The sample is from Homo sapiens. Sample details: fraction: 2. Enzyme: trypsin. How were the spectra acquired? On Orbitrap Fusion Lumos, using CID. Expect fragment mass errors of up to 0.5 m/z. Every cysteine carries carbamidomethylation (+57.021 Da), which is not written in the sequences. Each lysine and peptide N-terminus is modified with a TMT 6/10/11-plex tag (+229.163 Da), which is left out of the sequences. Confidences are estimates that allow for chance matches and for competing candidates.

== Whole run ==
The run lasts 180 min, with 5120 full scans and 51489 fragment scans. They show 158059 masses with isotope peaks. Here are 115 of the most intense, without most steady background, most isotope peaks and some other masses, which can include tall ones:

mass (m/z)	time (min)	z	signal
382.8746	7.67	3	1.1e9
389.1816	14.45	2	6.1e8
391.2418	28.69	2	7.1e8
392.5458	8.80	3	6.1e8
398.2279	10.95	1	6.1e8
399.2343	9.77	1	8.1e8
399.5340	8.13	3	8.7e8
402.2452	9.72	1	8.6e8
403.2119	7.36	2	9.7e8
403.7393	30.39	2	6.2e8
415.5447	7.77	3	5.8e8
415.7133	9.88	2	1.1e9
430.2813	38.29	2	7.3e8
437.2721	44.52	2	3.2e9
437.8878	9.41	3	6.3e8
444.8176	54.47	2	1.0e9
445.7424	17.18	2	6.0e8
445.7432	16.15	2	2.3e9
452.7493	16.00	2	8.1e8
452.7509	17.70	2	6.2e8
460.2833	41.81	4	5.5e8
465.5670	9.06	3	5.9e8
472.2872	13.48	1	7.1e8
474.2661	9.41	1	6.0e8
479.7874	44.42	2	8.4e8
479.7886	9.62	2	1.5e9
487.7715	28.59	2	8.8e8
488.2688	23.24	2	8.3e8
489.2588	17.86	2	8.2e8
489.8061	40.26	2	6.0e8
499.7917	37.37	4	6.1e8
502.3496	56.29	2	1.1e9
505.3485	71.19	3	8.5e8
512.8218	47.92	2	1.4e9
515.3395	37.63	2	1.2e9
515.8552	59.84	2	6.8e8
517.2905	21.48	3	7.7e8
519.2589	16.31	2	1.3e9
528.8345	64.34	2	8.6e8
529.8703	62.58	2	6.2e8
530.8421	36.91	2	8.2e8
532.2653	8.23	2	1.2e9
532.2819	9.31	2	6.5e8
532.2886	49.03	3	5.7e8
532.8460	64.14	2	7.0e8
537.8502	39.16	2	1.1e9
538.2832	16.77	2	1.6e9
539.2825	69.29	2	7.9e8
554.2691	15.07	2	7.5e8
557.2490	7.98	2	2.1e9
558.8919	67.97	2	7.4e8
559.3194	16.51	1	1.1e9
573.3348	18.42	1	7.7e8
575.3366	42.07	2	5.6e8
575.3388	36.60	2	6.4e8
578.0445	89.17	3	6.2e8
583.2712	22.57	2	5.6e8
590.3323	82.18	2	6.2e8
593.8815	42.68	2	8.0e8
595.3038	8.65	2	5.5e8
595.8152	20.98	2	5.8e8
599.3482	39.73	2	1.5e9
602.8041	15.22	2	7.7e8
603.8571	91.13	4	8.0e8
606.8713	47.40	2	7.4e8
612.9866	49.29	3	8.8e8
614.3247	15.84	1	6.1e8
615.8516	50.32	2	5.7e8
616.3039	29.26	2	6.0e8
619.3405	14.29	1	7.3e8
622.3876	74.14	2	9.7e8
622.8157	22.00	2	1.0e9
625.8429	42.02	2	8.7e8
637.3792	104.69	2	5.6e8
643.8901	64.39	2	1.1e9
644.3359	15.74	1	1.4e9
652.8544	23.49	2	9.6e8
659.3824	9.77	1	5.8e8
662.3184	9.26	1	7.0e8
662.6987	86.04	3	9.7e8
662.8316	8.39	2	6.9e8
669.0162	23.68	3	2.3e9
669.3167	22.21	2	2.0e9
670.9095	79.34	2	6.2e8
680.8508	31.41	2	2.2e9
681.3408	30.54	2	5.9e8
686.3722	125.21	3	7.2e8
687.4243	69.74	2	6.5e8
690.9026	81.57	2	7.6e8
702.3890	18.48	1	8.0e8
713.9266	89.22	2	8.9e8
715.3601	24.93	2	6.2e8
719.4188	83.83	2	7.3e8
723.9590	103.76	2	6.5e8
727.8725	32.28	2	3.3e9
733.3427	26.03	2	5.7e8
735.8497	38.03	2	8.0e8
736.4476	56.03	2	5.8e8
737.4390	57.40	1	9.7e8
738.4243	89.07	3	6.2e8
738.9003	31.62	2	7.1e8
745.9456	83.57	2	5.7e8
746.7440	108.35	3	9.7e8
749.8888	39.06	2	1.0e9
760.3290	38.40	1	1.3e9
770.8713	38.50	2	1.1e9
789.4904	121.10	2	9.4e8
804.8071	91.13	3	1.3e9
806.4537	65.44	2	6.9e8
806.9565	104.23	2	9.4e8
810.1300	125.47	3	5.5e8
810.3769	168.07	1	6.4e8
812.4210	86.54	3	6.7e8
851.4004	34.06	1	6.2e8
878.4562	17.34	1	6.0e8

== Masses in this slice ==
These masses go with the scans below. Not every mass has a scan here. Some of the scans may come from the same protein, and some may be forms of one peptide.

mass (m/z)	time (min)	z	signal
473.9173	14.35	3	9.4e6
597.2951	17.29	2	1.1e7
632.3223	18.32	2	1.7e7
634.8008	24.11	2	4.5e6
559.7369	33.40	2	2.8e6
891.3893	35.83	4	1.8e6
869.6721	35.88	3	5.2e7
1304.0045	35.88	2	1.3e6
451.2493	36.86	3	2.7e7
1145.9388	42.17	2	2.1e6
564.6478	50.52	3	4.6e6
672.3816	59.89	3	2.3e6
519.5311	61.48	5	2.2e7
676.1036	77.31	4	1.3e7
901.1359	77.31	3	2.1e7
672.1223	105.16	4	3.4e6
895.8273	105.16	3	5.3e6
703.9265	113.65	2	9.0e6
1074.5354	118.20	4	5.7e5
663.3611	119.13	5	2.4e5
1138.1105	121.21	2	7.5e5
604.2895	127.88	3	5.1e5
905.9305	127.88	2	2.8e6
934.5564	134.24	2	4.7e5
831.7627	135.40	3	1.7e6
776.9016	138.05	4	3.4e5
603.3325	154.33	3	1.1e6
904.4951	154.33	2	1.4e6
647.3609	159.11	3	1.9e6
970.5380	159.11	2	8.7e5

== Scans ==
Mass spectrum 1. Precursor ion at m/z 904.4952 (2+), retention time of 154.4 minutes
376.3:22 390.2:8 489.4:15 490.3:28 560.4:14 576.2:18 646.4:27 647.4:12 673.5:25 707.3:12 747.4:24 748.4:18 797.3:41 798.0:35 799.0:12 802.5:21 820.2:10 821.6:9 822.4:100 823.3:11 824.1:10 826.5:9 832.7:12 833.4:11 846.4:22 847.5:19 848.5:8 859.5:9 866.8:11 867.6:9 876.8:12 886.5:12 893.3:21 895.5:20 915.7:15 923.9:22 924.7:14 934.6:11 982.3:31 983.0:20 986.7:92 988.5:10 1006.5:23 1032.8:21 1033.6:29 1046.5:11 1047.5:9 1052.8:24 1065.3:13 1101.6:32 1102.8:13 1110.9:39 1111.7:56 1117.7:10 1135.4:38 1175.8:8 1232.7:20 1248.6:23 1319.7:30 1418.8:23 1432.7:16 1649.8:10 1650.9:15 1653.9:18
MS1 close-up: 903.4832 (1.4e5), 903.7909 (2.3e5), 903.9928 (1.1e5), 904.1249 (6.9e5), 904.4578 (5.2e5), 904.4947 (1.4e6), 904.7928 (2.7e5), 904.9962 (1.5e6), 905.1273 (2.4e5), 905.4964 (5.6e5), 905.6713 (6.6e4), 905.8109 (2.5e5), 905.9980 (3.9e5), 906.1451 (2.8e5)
Matches:
  CWMDALELALK - 0.99
Explained peaks: 376.3: y1+, 390.2: b1+, 489.4: y2+, 560.4: y3+, 576.2: b2+, 673.5: y4+, 707.3: b3+, 802.5: y5+, 822.4: b4+, 823.3: b4+ 13C, 893.3: b5+, 895.5: prec-H2O++, 915.7: y6+, 986.7: y7+, 988.5: b6-H2O+, 1006.5: b6+, 1101.6: y8+, 1102.8: y8+ 13C, 1135.4: b7+, 1232.7: y9+, 1248.6: b8+, 1319.7: b9+, 1418.8: y10+, 1432.7: b10+

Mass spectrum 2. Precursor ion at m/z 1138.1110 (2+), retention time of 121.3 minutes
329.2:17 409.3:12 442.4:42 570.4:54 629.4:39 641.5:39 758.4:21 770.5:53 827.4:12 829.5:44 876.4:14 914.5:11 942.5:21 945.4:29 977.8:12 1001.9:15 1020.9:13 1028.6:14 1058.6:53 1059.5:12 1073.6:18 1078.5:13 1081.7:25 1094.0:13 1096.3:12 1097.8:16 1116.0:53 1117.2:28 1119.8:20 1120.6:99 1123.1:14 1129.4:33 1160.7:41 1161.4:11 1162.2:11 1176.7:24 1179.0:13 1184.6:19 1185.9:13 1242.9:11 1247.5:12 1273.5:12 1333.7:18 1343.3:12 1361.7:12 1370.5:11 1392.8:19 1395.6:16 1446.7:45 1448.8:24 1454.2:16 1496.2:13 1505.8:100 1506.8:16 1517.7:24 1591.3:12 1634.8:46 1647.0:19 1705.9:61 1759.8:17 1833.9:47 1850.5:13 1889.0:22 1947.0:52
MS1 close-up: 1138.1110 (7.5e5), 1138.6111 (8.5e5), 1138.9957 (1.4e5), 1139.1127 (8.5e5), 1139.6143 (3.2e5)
Matches:
  VIQAEGSNSSMLAEIEVLR - 0.99
Explained peaks: 329.2: b1+, 442.4: b2+, 570.4: b3+, 629.4: y5+, 641.5: b4+, 758.4: y6+, 770.5: b5+, 827.4: b6+, 829.5: y7+, 914.5: b7+, 942.5: y8+, 1028.6: b8+, 1073.6: y9+, 1129.4: prec-H2O++, 1160.7: y10+, 1184.6: b10-H2O+, 1247.5: y11+, 1333.7: b11+, 1361.7: y12+, 1446.7: b12+, 1448.8: y13+, 1505.8: y14+, 1506.8: y14+ 13C, 1517.7: b13+, 1634.8: y15+, 1705.9: y16+, 1759.8: b15+, 1833.9: y17+, 1889.0: b16+, 1947.0: y18+

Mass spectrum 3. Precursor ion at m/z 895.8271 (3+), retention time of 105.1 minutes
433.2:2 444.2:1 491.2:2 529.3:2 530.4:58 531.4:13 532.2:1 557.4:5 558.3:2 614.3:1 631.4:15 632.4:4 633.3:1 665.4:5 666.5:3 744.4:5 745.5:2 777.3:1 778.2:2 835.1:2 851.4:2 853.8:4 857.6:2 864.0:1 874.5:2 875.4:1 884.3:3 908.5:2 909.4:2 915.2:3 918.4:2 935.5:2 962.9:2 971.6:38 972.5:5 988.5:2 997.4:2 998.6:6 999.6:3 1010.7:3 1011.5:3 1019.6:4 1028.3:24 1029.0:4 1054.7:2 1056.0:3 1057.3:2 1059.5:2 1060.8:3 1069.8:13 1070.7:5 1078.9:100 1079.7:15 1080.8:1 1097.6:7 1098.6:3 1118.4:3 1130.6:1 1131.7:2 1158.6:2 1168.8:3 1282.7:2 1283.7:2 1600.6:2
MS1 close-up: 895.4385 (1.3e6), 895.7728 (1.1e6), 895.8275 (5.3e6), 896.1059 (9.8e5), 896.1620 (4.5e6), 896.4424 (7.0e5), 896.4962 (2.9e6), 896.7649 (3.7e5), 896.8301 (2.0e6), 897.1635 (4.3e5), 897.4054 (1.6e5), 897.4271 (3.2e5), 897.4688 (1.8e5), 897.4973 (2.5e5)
Matches:
  DVLGPSTVVANSDESQLLTPGK - 0.99
Explained peaks: 530.4: y3+, 531.4: y3+ 13C, 557.4: b3+, 558.3: b3+ 13C, 631.4: y4+, 632.4: y4+ 13C, 744.4: y5+, 745.5: y5+ 13C, 915.2: b16++, 971.6: b17++, 998.6: b8+, 999.6: b8+ 13C, 1028.3: b18++, 1054.7: y8-H2O+, 1069.8: b19-H2O++ or a9+, 1078.9: b19++, 1097.6: b9+, 1098.6: b9+ 13C, 1168.8: b10+, 1282.7: b11+, 1283.7: b11+ 13C

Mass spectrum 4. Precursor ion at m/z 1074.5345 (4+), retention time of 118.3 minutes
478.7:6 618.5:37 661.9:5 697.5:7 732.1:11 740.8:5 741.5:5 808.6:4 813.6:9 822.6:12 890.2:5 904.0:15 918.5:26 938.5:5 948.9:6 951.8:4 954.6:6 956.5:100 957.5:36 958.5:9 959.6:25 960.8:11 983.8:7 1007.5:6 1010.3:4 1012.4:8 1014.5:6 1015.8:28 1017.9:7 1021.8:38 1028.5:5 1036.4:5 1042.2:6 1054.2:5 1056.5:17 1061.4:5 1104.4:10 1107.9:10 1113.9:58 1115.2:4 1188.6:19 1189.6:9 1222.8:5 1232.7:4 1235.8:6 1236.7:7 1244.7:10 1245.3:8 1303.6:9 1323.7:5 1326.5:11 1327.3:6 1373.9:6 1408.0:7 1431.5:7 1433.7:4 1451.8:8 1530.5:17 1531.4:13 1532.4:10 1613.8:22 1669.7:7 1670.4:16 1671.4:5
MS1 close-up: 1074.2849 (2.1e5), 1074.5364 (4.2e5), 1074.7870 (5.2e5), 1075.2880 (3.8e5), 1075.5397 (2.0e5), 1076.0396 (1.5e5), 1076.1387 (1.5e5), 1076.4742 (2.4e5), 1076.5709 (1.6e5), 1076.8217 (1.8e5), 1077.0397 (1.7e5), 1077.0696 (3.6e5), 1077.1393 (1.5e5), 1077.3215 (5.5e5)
Matches:
  SREYQLNDSASYYLN[Deamidated]DLDRISQSNYIPTQQDVLR - 0.45
  SREYQLNDSASYYLNDLDRISQSNYIPTQQDVLR at M+1 - 0.45
Explained peaks (best match): 618.5: b8++, 661.9: b9++, 697.5: b10++, 740.8: b11++, 813.6: b12-H2O++, 822.6: b12++, 904.0: b13++, 938.5: y8-H2O+, 956.5: y8+, 957.5: y8+ 13C, 959.6: y16++, 1021.8: b24+++, 1113.9: b26+++, 1188.6: y20++, 1232.7: y10+, 1235.8: b8+, 1245.3: y21++, 1303.6: b31+++, 1326.5: y22++, 1433.7: y12+, 1451.8: y24++, 1530.5: y26++, 1613.8: b25++, 1670.4: b26++

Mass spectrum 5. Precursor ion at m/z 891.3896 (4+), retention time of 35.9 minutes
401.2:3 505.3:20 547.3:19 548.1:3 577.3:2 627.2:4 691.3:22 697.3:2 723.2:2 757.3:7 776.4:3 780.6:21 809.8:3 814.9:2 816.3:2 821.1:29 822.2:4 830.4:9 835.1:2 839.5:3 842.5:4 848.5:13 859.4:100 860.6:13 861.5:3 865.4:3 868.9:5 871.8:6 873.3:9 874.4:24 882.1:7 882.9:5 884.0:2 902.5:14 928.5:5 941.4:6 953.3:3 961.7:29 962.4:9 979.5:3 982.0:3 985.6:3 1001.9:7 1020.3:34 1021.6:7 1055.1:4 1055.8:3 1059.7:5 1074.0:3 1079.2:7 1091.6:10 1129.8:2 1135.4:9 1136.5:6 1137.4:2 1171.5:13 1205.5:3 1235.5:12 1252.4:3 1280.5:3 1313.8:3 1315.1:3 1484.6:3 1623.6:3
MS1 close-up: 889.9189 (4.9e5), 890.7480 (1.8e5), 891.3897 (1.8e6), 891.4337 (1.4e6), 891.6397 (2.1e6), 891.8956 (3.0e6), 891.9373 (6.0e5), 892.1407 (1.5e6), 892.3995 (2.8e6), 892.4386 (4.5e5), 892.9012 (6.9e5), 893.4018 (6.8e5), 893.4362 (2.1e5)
Matches:
  GNPECDGKEDCSDGSDEKDCDCGLR - 0.99
Explained peaks: 401.2: b2+, 505.3: y4+, 691.3: y9++, 780.6: y6+, 821.1: y12++, 874.4: a6+, 902.5: b6+, 941.4: b7-H2O+, 962.4: b13++, 1001.9: y15++, 1020.3: b21+++, 1059.7: y16++, 1091.6: b16++

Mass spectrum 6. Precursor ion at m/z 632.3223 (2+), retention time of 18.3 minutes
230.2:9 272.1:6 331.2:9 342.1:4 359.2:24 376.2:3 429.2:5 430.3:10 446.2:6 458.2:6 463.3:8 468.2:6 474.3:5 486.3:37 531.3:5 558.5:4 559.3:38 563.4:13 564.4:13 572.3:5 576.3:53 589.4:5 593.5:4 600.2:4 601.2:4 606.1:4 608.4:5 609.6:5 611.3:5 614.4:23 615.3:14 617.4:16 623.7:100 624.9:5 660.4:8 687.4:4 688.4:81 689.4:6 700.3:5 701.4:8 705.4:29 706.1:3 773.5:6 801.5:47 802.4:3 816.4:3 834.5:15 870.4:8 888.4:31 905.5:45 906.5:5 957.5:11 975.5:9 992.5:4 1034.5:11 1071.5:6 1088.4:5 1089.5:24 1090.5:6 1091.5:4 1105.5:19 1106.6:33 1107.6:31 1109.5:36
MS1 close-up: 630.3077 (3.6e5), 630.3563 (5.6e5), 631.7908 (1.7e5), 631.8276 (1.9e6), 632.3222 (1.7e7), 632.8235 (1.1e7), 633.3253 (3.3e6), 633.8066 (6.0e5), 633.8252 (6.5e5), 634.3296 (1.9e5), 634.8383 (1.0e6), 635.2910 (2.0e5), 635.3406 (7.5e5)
Matches:
  EAEEISSNR - 0.99
Explained peaks: 272.1: y2-NH3+, 331.2: a1+, 359.2: b1+, 376.2: y3+, 430.3: b2+, 446.2: y4-NH3+, 463.3: y4+, 531.3: a3+, 559.3: b3+, 576.3: y5+, 623.7: prec-H2O++, 660.4: a4+, 687.4: y6-H2O+, 688.4: b4+, 689.4: b4+ 13C, 705.4: y6+, 773.5: a5+, 801.5: b5+, 802.4: b5+ 13C, 816.4: y7-H2O+, 834.5: y7+, 870.4: b6-H2O+, 888.4: b6+, 905.5: y8+, 906.5: y8+ 13C, 957.5: b7-H2O+, 975.5: b7+, 1071.5: b8-H2O+, 1089.5: b8+, 1090.5: b8+ 13C

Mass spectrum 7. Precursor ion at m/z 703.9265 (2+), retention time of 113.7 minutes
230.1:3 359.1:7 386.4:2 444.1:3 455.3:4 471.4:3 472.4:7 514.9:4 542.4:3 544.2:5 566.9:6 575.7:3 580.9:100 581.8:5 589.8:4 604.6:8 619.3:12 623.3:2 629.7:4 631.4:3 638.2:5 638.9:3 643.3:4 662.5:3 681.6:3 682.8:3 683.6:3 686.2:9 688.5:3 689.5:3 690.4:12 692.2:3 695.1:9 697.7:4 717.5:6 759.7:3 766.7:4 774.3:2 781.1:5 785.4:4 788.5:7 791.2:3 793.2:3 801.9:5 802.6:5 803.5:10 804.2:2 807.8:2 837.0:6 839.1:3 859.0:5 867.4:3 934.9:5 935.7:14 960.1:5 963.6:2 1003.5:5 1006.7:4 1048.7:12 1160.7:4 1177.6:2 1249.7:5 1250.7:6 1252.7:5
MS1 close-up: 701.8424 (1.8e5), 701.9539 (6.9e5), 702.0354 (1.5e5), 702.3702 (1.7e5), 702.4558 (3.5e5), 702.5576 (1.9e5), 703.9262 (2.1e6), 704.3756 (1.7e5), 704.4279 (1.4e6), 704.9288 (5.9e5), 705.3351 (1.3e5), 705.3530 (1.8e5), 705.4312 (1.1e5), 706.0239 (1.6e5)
Matches:
  ELFALKPM - 0.99
Explained peaks: 359.1: b1+, 472.4: b2+, 580.9: b6++, 604.6: y3+, 619.3: b3+, 690.4: b4+, 695.1: prec-H2O++, 717.5: y4+, 785.4: b5-H2O+, 788.5: y5+, 803.5: b5+, 935.7: y6+, 1048.7: y7+, 1160.7: b6+

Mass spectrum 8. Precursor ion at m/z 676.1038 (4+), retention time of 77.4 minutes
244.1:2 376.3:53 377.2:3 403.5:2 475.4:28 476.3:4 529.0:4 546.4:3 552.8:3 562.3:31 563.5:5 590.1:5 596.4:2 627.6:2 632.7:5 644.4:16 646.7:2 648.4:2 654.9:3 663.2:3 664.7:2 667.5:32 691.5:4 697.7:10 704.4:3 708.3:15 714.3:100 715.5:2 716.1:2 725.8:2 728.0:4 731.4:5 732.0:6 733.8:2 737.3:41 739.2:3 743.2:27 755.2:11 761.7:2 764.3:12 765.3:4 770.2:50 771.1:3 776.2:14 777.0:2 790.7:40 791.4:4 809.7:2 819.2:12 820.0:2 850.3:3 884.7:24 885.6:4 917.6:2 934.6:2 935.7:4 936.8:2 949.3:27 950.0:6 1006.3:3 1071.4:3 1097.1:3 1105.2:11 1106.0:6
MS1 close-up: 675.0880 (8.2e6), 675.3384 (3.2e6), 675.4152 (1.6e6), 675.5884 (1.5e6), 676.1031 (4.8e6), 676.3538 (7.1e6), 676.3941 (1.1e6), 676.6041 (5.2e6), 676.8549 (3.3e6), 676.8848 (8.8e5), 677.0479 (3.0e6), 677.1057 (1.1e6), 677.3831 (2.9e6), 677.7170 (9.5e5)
Matches:
  TSLFENDKDAGMENESVK - 0.99
Explained peaks: 376.3: y1+, 377.2: y1+ 13C, 475.4: y2+, 476.3: y2+ 13C, 562.3: y3+, 563.5: y3+ 13C, 654.9: y10++, 691.5: y4+, 697.7: b8++, 755.2: b9++, 790.7: b10++, 819.2: b11++, 884.7: b12++, 934.6: y6+, 949.3: b13++, 1105.2: b16-H2O++

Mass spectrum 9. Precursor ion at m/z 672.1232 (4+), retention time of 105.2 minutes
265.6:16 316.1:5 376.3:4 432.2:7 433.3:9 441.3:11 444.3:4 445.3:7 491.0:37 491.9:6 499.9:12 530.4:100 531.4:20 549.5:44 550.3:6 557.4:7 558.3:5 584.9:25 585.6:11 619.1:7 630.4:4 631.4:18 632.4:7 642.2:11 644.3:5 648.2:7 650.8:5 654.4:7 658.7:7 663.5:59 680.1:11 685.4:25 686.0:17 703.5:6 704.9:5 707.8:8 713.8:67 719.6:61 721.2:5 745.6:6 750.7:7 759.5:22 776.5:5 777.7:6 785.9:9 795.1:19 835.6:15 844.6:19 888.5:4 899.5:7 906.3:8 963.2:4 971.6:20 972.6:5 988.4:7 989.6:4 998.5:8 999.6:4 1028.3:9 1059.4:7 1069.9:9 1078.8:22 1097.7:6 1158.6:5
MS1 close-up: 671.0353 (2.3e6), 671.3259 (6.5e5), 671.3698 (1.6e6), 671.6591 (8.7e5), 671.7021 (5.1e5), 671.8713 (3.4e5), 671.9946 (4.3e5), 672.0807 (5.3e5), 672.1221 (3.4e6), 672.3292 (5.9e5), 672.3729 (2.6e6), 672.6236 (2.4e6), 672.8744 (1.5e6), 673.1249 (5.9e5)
The same neutral mass as scan 3, at another charge and at about the same time. Shared peaks include scan 3's b3+, b8+, b9+, b17++, b18++, b19++, y3+ and y4+.
Matches:
  DVLGPSTVVANSDESQLLTPGK - 0.99
Explained peaks: 265.6: y3++, 376.3: y1+, 433.3: y2+, 444.3: b2+, 499.9: b8++, 530.4: y3+, 531.4: y3+ 13C, 549.5: b9++, 557.4: b3+, 584.9: b10++, 631.4: y4+, 632.4: y4+ 13C, 642.2: b11++, 685.4: b12++, 759.5: y12++, 785.9: y13-H2O++, 795.1: y13++, 835.6: y14-H2O++, 844.6: y14++, 899.5: b7+, 971.6: b17++, 998.5: b8+, 999.6: b8+ 13C, 1028.3: b18++, 1078.8: b19++, 1097.7: b9+

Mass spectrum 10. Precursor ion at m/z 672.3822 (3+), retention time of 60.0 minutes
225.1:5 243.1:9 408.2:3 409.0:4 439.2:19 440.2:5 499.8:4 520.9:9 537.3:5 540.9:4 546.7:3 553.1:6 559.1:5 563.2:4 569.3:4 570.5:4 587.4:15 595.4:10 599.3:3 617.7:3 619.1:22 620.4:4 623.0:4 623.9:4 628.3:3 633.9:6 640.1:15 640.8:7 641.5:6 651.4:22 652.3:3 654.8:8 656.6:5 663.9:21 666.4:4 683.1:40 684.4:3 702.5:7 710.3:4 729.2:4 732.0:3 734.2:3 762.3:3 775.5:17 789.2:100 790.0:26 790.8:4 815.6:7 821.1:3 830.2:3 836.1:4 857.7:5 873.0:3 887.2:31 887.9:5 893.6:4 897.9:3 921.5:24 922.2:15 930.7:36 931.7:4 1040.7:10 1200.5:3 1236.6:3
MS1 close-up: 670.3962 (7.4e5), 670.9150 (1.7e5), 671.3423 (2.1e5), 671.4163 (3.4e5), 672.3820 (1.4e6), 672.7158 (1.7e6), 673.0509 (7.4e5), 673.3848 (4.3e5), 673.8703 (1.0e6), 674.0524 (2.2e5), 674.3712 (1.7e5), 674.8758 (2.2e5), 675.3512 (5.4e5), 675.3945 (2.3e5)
Matches:
  DKLPQPVQPDPVSH - 0.99
Explained peaks: 243.1: y2+, 439.2: y4+, 440.2: y4+ 13C, 520.9: b5++, 619.1: b7++, 651.4: y6+, 652.3: y6+ 13C, 683.1: b8++, 702.5: b2+, 789.2: b10++, 815.6: b3+, 836.1: y13++, 887.2: b12++, 921.5: b13-H2O++, 930.7: b13++, 1040.7: b5+, 1200.5: y11+

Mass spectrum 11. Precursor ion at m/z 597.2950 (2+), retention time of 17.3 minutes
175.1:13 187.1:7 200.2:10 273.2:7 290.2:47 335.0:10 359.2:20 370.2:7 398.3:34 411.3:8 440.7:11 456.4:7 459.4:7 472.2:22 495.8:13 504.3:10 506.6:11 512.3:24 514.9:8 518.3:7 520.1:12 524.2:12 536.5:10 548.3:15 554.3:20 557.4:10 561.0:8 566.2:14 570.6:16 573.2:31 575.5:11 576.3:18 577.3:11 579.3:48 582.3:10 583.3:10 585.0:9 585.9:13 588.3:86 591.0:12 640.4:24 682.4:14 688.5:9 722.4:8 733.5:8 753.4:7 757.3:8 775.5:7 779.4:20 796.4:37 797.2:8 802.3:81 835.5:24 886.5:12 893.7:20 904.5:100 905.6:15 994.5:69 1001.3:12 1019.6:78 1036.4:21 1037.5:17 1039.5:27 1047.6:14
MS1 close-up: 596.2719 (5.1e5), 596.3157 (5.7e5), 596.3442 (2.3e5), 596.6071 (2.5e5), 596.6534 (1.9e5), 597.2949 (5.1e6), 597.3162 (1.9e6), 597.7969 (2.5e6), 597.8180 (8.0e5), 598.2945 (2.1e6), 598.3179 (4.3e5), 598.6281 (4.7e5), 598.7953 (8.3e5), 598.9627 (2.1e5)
Matches:
  ELESSEDR - 0.95
Explained peaks: 175.1: y1+, 273.2: y2-NH3+, 290.2: y2+, 359.2: b1+, 472.2: b2+, 573.2: a3+, 576.3: y5-NH3+, 583.3: b3-H2O+, 588.3: prec-H2O++, 688.5: b4+, 722.4: y6+, 757.3: b5-H2O+, 775.5: b5+, 835.5: y7+, 886.5: b6-H2O+, 904.5: b6+, 905.6: b6+ 13C, 1019.6: b7+

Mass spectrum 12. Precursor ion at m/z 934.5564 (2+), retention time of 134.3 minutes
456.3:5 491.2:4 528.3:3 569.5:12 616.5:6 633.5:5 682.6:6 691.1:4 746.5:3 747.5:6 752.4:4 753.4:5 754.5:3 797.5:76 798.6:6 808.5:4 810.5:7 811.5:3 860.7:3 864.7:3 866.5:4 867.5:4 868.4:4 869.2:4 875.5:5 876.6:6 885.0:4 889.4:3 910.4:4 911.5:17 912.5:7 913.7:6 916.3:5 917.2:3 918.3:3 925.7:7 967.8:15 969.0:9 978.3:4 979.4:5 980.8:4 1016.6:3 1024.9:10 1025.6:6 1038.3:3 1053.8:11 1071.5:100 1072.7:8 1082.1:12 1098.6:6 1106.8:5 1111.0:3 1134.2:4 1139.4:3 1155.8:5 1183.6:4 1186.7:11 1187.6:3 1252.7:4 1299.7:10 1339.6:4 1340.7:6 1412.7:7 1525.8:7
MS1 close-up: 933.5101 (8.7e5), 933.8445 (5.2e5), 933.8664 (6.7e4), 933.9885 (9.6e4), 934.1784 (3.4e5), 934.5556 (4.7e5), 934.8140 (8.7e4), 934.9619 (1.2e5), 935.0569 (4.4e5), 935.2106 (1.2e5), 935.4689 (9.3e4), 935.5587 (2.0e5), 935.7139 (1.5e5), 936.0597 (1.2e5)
Matches:
  LLLLDPATGELQLSR - 0.90
Explained peaks: 456.3: b2+, 569.5: b3+, 616.5: y5+, 682.6: b4+, 797.5: b5+, 798.6: b5+ 13C, 876.6: b6-H2O+, 1053.8: y10-H2O+, 1071.5: y10+, 1072.7: y10+ 13C, 1186.7: y11+, 1187.6: y11+ 13C, 1252.7: b10+, 1299.7: y12+, 1412.7: y13+, 1525.8: y14+

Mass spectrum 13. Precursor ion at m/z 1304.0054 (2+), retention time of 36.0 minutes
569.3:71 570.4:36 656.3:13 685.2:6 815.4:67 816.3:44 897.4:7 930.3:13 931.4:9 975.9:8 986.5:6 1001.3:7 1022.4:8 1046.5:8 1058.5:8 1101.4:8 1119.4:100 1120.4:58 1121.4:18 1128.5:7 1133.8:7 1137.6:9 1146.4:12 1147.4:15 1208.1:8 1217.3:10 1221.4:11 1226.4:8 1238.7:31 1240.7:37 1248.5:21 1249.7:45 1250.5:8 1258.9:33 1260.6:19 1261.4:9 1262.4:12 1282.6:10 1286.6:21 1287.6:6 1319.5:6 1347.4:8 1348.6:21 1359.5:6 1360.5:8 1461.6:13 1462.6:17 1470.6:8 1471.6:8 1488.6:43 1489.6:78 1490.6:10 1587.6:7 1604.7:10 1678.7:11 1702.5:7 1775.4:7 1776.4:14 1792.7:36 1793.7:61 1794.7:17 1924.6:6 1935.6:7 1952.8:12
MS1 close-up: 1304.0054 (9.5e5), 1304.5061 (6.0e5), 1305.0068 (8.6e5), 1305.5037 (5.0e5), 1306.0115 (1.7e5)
Matches:
  HCECSTDEVNSEDMDAYCR - 0.99
Explained peaks: 569.3: y4+, 570.4: y4+ 13C, 656.3: b3+, 815.4: y6+, 930.3: y7+, 931.4: y7+ 13C, 986.5: b6-H2O+, 1101.4: b7-H2O+, 1119.4: b7+, 1120.4: b7+ 13C, 1128.5: y9-H2O+, 1146.4: y9+, 1248.5: b8+, 1260.6: y10+, 1261.4: y10+ 13C, 1347.4: b9+, 1359.5: y11+, 1461.6: b10+, 1470.6: y12-H2O+, 1471.6: y12-NH3+, 1488.6: y12+, 1792.7: b13+

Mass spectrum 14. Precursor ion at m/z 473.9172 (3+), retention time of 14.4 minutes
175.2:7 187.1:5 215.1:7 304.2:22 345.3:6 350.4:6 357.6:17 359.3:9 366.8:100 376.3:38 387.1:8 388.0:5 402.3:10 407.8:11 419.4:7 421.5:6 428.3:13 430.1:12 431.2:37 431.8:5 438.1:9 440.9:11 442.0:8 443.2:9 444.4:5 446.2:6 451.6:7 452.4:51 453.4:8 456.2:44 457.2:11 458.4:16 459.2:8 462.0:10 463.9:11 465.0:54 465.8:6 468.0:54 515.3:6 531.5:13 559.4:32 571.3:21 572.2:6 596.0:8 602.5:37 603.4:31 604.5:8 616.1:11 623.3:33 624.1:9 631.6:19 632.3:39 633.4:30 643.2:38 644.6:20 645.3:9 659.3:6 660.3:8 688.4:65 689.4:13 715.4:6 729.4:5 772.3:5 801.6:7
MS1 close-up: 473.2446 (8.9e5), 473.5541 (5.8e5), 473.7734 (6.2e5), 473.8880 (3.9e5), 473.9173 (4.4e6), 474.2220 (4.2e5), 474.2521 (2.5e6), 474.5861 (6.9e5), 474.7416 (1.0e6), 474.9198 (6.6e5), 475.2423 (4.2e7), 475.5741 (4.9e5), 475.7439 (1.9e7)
Against scan 6, the neutral mass is about 156.10 Da heavier. Recurring here: that scan's b1+, b2+, b3+, b4+ and b5+.
Matches:
  EAEEISSNRR - 0.80
Explained peaks: 175.2: y1+, 359.3: b1+, 366.8: y6++, 402.3: a2+, 428.3: y3-NH3+, 430.1: b2+, 431.2: y7++, 468.0: prec-H2O+++, 515.3: y4-NH3+, 531.5: y9++ or a3+, 559.4: b3+, 623.3: b9++, 688.4: b4+, 689.4: b4+ 13C, 801.6: b5+

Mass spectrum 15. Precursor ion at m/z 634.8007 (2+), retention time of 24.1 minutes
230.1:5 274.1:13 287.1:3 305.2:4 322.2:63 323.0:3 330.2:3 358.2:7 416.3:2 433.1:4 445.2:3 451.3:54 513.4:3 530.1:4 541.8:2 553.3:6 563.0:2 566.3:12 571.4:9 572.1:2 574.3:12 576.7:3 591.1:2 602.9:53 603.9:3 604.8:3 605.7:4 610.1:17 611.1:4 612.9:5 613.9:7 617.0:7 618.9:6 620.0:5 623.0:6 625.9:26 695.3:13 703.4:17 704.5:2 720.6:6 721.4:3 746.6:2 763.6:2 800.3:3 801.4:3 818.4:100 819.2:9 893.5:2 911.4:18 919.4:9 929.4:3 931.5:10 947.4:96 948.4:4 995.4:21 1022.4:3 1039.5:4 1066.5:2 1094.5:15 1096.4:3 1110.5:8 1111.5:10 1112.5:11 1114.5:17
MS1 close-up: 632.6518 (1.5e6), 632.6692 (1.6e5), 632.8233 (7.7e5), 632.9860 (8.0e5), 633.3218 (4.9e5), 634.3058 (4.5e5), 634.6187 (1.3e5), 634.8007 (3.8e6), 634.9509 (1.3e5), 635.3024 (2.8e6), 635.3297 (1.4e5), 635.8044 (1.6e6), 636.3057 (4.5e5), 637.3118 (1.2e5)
Matches:
  QSEEDEFR - 0.99
Explained peaks: 305.2: y2-NH3+, 322.2: y2+, 330.2: a1+, 358.2: b1+, 445.2: b2+, 451.3: y3+, 566.3: y4+, 574.3: b3+, 625.9: prec-H2O++, 695.3: y5+, 703.4: b4+, 704.5: b4+ 13C, 800.3: b5-H2O+, 818.4: b5+, 893.5: y7-H2O+, 911.4: y7+, 919.4: a6+, 929.4: b6-H2O+, 947.4: b6+, 948.4: b6+ 13C, 1066.5: a7+, 1094.5: b7+

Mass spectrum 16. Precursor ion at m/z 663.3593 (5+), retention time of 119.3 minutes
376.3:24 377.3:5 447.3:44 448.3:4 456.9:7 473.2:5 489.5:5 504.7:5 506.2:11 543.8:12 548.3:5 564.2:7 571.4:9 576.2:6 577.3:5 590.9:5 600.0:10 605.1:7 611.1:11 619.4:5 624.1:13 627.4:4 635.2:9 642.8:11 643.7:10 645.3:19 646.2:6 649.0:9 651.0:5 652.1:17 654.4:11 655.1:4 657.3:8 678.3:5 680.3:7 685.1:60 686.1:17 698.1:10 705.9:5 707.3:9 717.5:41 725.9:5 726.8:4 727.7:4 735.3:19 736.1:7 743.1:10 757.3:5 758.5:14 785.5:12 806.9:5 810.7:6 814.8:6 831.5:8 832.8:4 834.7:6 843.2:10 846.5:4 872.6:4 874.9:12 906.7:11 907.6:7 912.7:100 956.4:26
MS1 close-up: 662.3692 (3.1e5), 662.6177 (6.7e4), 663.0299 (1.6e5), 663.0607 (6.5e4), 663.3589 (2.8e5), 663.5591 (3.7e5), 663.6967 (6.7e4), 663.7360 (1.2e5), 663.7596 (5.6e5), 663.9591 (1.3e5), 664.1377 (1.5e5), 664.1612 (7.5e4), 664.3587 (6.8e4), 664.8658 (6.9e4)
Matches:
  FYQNNKDFIDSLGLLHEQNMAK - 0.99
Explained peaks: 376.3: y1+, 447.3: y2+, 448.3: y2+ 13C, 543.8: y7++, 685.1: b7++, 758.5: b8++, 785.5: y12++, 843.2: y13++, 912.7: b19+++, 956.4: b20+++

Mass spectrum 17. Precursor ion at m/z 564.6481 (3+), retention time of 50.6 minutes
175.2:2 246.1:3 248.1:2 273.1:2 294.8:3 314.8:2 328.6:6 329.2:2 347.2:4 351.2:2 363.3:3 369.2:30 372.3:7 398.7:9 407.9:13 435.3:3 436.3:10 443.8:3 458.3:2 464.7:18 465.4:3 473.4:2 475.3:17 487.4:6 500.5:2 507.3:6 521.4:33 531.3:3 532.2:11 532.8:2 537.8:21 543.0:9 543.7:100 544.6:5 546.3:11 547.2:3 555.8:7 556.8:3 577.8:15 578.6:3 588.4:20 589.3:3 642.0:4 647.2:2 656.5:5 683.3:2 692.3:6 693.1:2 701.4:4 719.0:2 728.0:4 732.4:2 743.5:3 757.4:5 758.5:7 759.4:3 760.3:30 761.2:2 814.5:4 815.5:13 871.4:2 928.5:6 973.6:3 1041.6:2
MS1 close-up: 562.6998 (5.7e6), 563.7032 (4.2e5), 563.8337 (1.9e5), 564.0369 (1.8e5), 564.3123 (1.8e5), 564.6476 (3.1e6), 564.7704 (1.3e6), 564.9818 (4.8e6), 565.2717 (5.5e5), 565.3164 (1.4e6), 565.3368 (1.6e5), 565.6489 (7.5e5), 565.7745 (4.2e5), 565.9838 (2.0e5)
Matches:
  SLSLIANLSGCTAR - 0.90
Explained peaks: 246.1: y2+, 347.2: y3+, 407.9: b6++, 464.7: b7++, 475.3: y9++, 507.3: y4+, 521.4: b8++, 532.2: y10++, 546.3: y5-H2O+, 547.2: y5-H2O+ 13C, 588.4: y11++, 743.5: b5+, 814.5: b6+, 928.5: b7+, 1041.6: b8+

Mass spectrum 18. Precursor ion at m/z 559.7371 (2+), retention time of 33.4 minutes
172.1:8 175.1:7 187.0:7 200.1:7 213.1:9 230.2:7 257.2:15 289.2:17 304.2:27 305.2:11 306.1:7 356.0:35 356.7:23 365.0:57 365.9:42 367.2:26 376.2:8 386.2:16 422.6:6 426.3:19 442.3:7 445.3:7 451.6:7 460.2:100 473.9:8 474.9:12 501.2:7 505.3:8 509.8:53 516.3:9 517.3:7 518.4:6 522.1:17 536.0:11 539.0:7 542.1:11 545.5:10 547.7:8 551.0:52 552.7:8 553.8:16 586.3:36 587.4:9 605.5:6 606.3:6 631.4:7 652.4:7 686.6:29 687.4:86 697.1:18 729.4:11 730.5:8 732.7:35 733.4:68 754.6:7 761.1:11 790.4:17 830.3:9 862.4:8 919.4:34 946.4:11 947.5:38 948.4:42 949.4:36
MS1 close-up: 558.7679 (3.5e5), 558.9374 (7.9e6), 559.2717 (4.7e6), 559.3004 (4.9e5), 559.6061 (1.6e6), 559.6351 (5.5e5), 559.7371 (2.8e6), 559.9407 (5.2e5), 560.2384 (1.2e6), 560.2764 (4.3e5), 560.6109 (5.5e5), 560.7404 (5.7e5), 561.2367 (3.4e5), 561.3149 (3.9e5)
Matches: none found

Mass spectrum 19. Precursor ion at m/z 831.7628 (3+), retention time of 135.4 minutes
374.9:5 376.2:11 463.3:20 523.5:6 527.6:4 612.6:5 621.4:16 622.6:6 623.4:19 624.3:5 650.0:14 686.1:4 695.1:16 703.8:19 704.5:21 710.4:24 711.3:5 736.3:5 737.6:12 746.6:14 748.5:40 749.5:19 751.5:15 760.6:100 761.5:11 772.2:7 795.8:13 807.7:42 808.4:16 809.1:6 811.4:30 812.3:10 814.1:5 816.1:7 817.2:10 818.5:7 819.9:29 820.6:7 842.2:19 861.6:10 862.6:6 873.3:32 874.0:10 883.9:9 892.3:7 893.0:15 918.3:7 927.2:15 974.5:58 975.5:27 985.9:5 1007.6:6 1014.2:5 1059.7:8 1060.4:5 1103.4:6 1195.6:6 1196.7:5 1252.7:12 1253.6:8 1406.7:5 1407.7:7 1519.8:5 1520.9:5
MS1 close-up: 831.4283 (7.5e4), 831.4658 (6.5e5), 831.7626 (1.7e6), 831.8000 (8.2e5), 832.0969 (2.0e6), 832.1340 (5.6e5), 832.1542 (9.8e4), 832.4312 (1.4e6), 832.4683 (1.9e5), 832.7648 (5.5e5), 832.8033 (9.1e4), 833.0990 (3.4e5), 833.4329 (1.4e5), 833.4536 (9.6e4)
Matches:
  LALGSFFDDGPGIYTSCSK - 0.99
Explained peaks: 376.2: y1+, 463.3: y2+, 621.4: y9++, 623.4: y3+, 624.3: y3+ 13C, 650.0: y10++, 695.1: b12-H2O++, 703.8: b12++, 710.4: y4+, 711.3: y4+ 13C, 751.5: b13-H2O++, 760.6: b13++, 811.4: y5+, 812.3: y5+ 13C, 818.5: b6+, 842.2: b14++, 883.9: b15-H2O++ or b15-NH3++, 927.2: b16-H2O++, 974.5: y6+, 975.5: y6+ 13C, 1059.7: b18++, 1195.6: b9+, 1196.7: b9+ 13C, 1252.7: b10+, 1253.6: b10+ 13C, 1406.7: b12+, 1519.8: b13+, 1520.9: b13+ 13C

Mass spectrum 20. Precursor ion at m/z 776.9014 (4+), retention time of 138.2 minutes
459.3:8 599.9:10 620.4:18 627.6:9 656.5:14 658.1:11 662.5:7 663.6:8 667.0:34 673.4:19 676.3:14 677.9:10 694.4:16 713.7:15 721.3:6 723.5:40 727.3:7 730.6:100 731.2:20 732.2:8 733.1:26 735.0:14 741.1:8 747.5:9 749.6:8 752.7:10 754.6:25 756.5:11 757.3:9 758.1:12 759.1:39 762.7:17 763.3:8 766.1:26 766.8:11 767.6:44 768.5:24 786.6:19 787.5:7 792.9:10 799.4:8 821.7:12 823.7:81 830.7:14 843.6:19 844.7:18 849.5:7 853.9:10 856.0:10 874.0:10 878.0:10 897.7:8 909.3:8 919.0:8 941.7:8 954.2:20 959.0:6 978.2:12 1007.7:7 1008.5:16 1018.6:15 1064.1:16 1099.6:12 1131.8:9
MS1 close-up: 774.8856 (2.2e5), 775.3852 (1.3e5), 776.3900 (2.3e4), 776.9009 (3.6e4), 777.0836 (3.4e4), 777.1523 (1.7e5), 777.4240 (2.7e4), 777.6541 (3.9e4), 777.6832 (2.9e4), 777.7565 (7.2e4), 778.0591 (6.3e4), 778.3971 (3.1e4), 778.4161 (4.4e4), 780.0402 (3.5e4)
Matches:
  VESGALGPEENFLSLDDILM[Oxidation]SHEK - 0.90
Explained peaks: 667.0: y9++, 673.4: b5+, 723.5: y10++, 730.6: b12++, 786.6: b6+, 787.5: b6+ 13C, 821.7: b14-H2O++, 823.7: y12++, 830.7: b14++, 843.6: b7+, 954.2: y14++, 1018.6: y15++, 1131.8: y17++

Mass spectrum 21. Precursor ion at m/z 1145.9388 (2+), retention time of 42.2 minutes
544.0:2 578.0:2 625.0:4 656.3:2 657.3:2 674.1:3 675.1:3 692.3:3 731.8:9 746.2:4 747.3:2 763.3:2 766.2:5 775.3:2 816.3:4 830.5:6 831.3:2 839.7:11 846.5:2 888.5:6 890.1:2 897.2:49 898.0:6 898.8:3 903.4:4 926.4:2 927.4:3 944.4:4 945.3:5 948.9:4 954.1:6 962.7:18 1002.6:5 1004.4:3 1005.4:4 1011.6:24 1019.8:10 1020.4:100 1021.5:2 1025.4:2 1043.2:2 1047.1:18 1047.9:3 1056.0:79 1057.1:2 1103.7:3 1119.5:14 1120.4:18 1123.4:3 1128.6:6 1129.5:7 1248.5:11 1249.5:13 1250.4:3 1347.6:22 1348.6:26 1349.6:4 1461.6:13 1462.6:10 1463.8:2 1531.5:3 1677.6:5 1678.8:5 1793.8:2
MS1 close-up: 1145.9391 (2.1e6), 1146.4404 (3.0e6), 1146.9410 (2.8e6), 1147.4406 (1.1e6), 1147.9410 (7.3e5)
Relative to scan 13, this peptide measures about 316.13 Da lighter. The peaks in common include that scan's b3+, b7+, b8+, b9+ and b10+. Shifted by that mass: that scan's y10+ to 944.4 (y8+ here).
Matches:
  HCECSTDEVNSEDMDAY - 0.99
Explained peaks: 656.3: b3+, 816.3: b4+, 839.7: b12++, 897.2: b13++, 903.4: b5+, 926.4: y8-H2O+, 927.4: y8-NH3+, 944.4: y8+, 962.7: b14++, 1004.4: b6+, 1019.8: b15++, 1025.4: y9-H2O+, 1119.5: b7+, 1248.5: b8+, 1347.6: b9+, 1461.6: b10+, 1462.6: b10+ 13C, 1677.6: b12+

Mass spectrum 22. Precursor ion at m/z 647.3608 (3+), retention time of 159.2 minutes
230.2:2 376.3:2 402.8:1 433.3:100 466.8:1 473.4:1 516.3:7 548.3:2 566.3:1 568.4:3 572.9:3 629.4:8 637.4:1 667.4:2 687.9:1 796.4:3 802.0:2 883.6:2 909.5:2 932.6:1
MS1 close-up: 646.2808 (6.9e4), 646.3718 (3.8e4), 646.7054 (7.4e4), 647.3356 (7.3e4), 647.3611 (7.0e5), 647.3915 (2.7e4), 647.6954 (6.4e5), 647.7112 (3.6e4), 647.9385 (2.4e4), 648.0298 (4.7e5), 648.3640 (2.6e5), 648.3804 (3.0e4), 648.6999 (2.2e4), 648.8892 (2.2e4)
Matches:
  VSQFLQVLETDLYR - 0.90
Explained peaks: 433.3: y3-H2O+, 548.3: y4-H2O+, 566.3: y4+, 572.9: b8++, 667.4: y5+, 796.4: y6+, 883.6: b13++, 909.5: y7+, 932.6: b6+

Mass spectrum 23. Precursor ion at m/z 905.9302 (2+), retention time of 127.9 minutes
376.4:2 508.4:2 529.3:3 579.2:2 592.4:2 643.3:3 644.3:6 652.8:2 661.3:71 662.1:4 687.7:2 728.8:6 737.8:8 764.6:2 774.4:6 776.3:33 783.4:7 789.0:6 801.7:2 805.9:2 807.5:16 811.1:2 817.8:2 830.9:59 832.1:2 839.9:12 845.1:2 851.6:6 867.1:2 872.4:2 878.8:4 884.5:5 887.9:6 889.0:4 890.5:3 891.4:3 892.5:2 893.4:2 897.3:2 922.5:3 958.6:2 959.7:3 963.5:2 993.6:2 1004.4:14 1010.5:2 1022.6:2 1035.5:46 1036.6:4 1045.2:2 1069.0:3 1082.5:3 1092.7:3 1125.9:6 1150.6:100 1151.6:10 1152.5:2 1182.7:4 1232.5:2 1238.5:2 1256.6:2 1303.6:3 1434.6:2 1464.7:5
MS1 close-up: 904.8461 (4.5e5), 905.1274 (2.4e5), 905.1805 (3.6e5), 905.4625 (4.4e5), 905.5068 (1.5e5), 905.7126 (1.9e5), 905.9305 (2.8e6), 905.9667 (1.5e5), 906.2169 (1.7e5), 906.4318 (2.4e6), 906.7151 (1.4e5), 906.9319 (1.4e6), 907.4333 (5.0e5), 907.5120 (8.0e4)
Matches:
  FMADIDLDPGCTLN - 0.99
Explained peaks: 508.4: b2+, 643.3: y6-H2O+, 644.3: y6-NH3+, 661.3: y6+, 776.3: y7+, 807.5: b5+, 922.5: b6+, 1004.4: y9+, 1035.5: b7+, 1036.6: b7+ 13C, 1150.6: b8+, 1151.6: b8+ 13C, 1303.6: y12+, 1464.7: b11+

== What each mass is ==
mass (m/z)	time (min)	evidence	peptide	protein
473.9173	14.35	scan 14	EAEEISSNRR (uncertain)	COG8, if the peptide is right
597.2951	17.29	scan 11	ELESSEDR	LUZP1
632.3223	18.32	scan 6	EAEEISSNR	COG8
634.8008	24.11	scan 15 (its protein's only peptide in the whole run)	QSEEDEFR	PALM2AKAP2 (rests on one peptide)
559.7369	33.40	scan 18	unlabelled	-
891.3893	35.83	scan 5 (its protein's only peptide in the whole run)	GNPECDGKEDCSDGSDEKDCDCGLR	ST14 (rests on one peptide)
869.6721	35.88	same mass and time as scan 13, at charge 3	HCECSTDEVNSEDMDAYCR	ITGB1
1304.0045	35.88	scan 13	HCECSTDEVNSEDMDAYCR	ITGB1
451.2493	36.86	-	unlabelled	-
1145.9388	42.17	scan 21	HCECSTDEVNSEDMDAY	ITGB1
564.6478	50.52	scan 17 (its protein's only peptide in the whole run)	SLSLIANLSGCTAR	PXDNL (rests on one peptide)
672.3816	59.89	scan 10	DKLPQPVQPDPVSH	ITGB1
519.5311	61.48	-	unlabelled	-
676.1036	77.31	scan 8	TSLFENDKDAGMENESVK	LUZP1
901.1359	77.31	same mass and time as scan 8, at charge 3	TSLFENDKDAGMENESVK	LUZP1
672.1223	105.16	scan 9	DVLGPSTVVANSDESQLLTPGK	OSBPL8
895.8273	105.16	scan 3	DVLGPSTVVANSDESQLLTPGK	OSBPL8
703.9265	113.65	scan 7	ELFALKPM	TARS1
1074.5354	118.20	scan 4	SREYQLNDSASYYLN[Deamidated]DLDRISQSNYIPTQQDVLR (modification uncertain)	GNAI3
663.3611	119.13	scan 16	FYQNNKDFIDSLGLLHEQNMAK	EIF3M
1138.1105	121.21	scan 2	VIQAEGSNSSMLAEIEVLR	LUZP1
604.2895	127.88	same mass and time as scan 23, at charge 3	FMADIDLDPGCTLN	TARS1
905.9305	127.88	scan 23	FMADIDLDPGCTLN	TARS1
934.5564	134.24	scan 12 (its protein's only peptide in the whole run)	LLLLDPATGELQLSR	CELSR1 (rests on one peptide)
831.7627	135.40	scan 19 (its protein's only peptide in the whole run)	LALGSFFDDGPGIYTSCSK	IQCJ-SCHIP1 (or a close relative) (rests on one peptide)
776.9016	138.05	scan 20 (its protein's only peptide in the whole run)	VESGALGPEENFLSLDDILM[Oxidation]SHEK	GINS3 (rests on one peptide)
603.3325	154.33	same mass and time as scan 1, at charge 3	CWMDALELALK	OSBPL8
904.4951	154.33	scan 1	CWMDALELALK	OSBPL8
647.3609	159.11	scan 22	VSQFLQVLETDLYR	COG8
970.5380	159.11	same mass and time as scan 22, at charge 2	VSQFLQVLETDLYR	COG8

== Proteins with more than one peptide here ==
- Scans 1, 3 and 9: 2 peptides of Oxysterol-binding protein-related protein 8 (OSBPL8, Q9BZF1). These scans cover residues 21-42 and 255-265 of its 889 residues.
- Scans 2, 8 and 11: 3 peptides of Leucine zipper protein 1 (LUZP1, Q86V48). These scans cover residues 51-69, 164-171 and 702-719 of its 1076 residues.
- Scans 6 and 22: 2 peptides of Conserved oligomeric Golgi complex subunit 8 (COG8, Q96MW5). These scans cover residues 131-139 and 323-336 of its 612 residues. Scan 14 may belong here too.
- Scans 7 and 23: 2 peptides of Threonine--tRNA ligase 1, cytoplasmic (TARS1, P26639). These scans cover residues 404-411 and 646-659 of its 723 residues.
- Scans 10, 13 and 21: 3 peptides of Integrin beta-1 (ITGB1, P05556). These scans cover residues 499-517 and 677-690 of its 798 residues.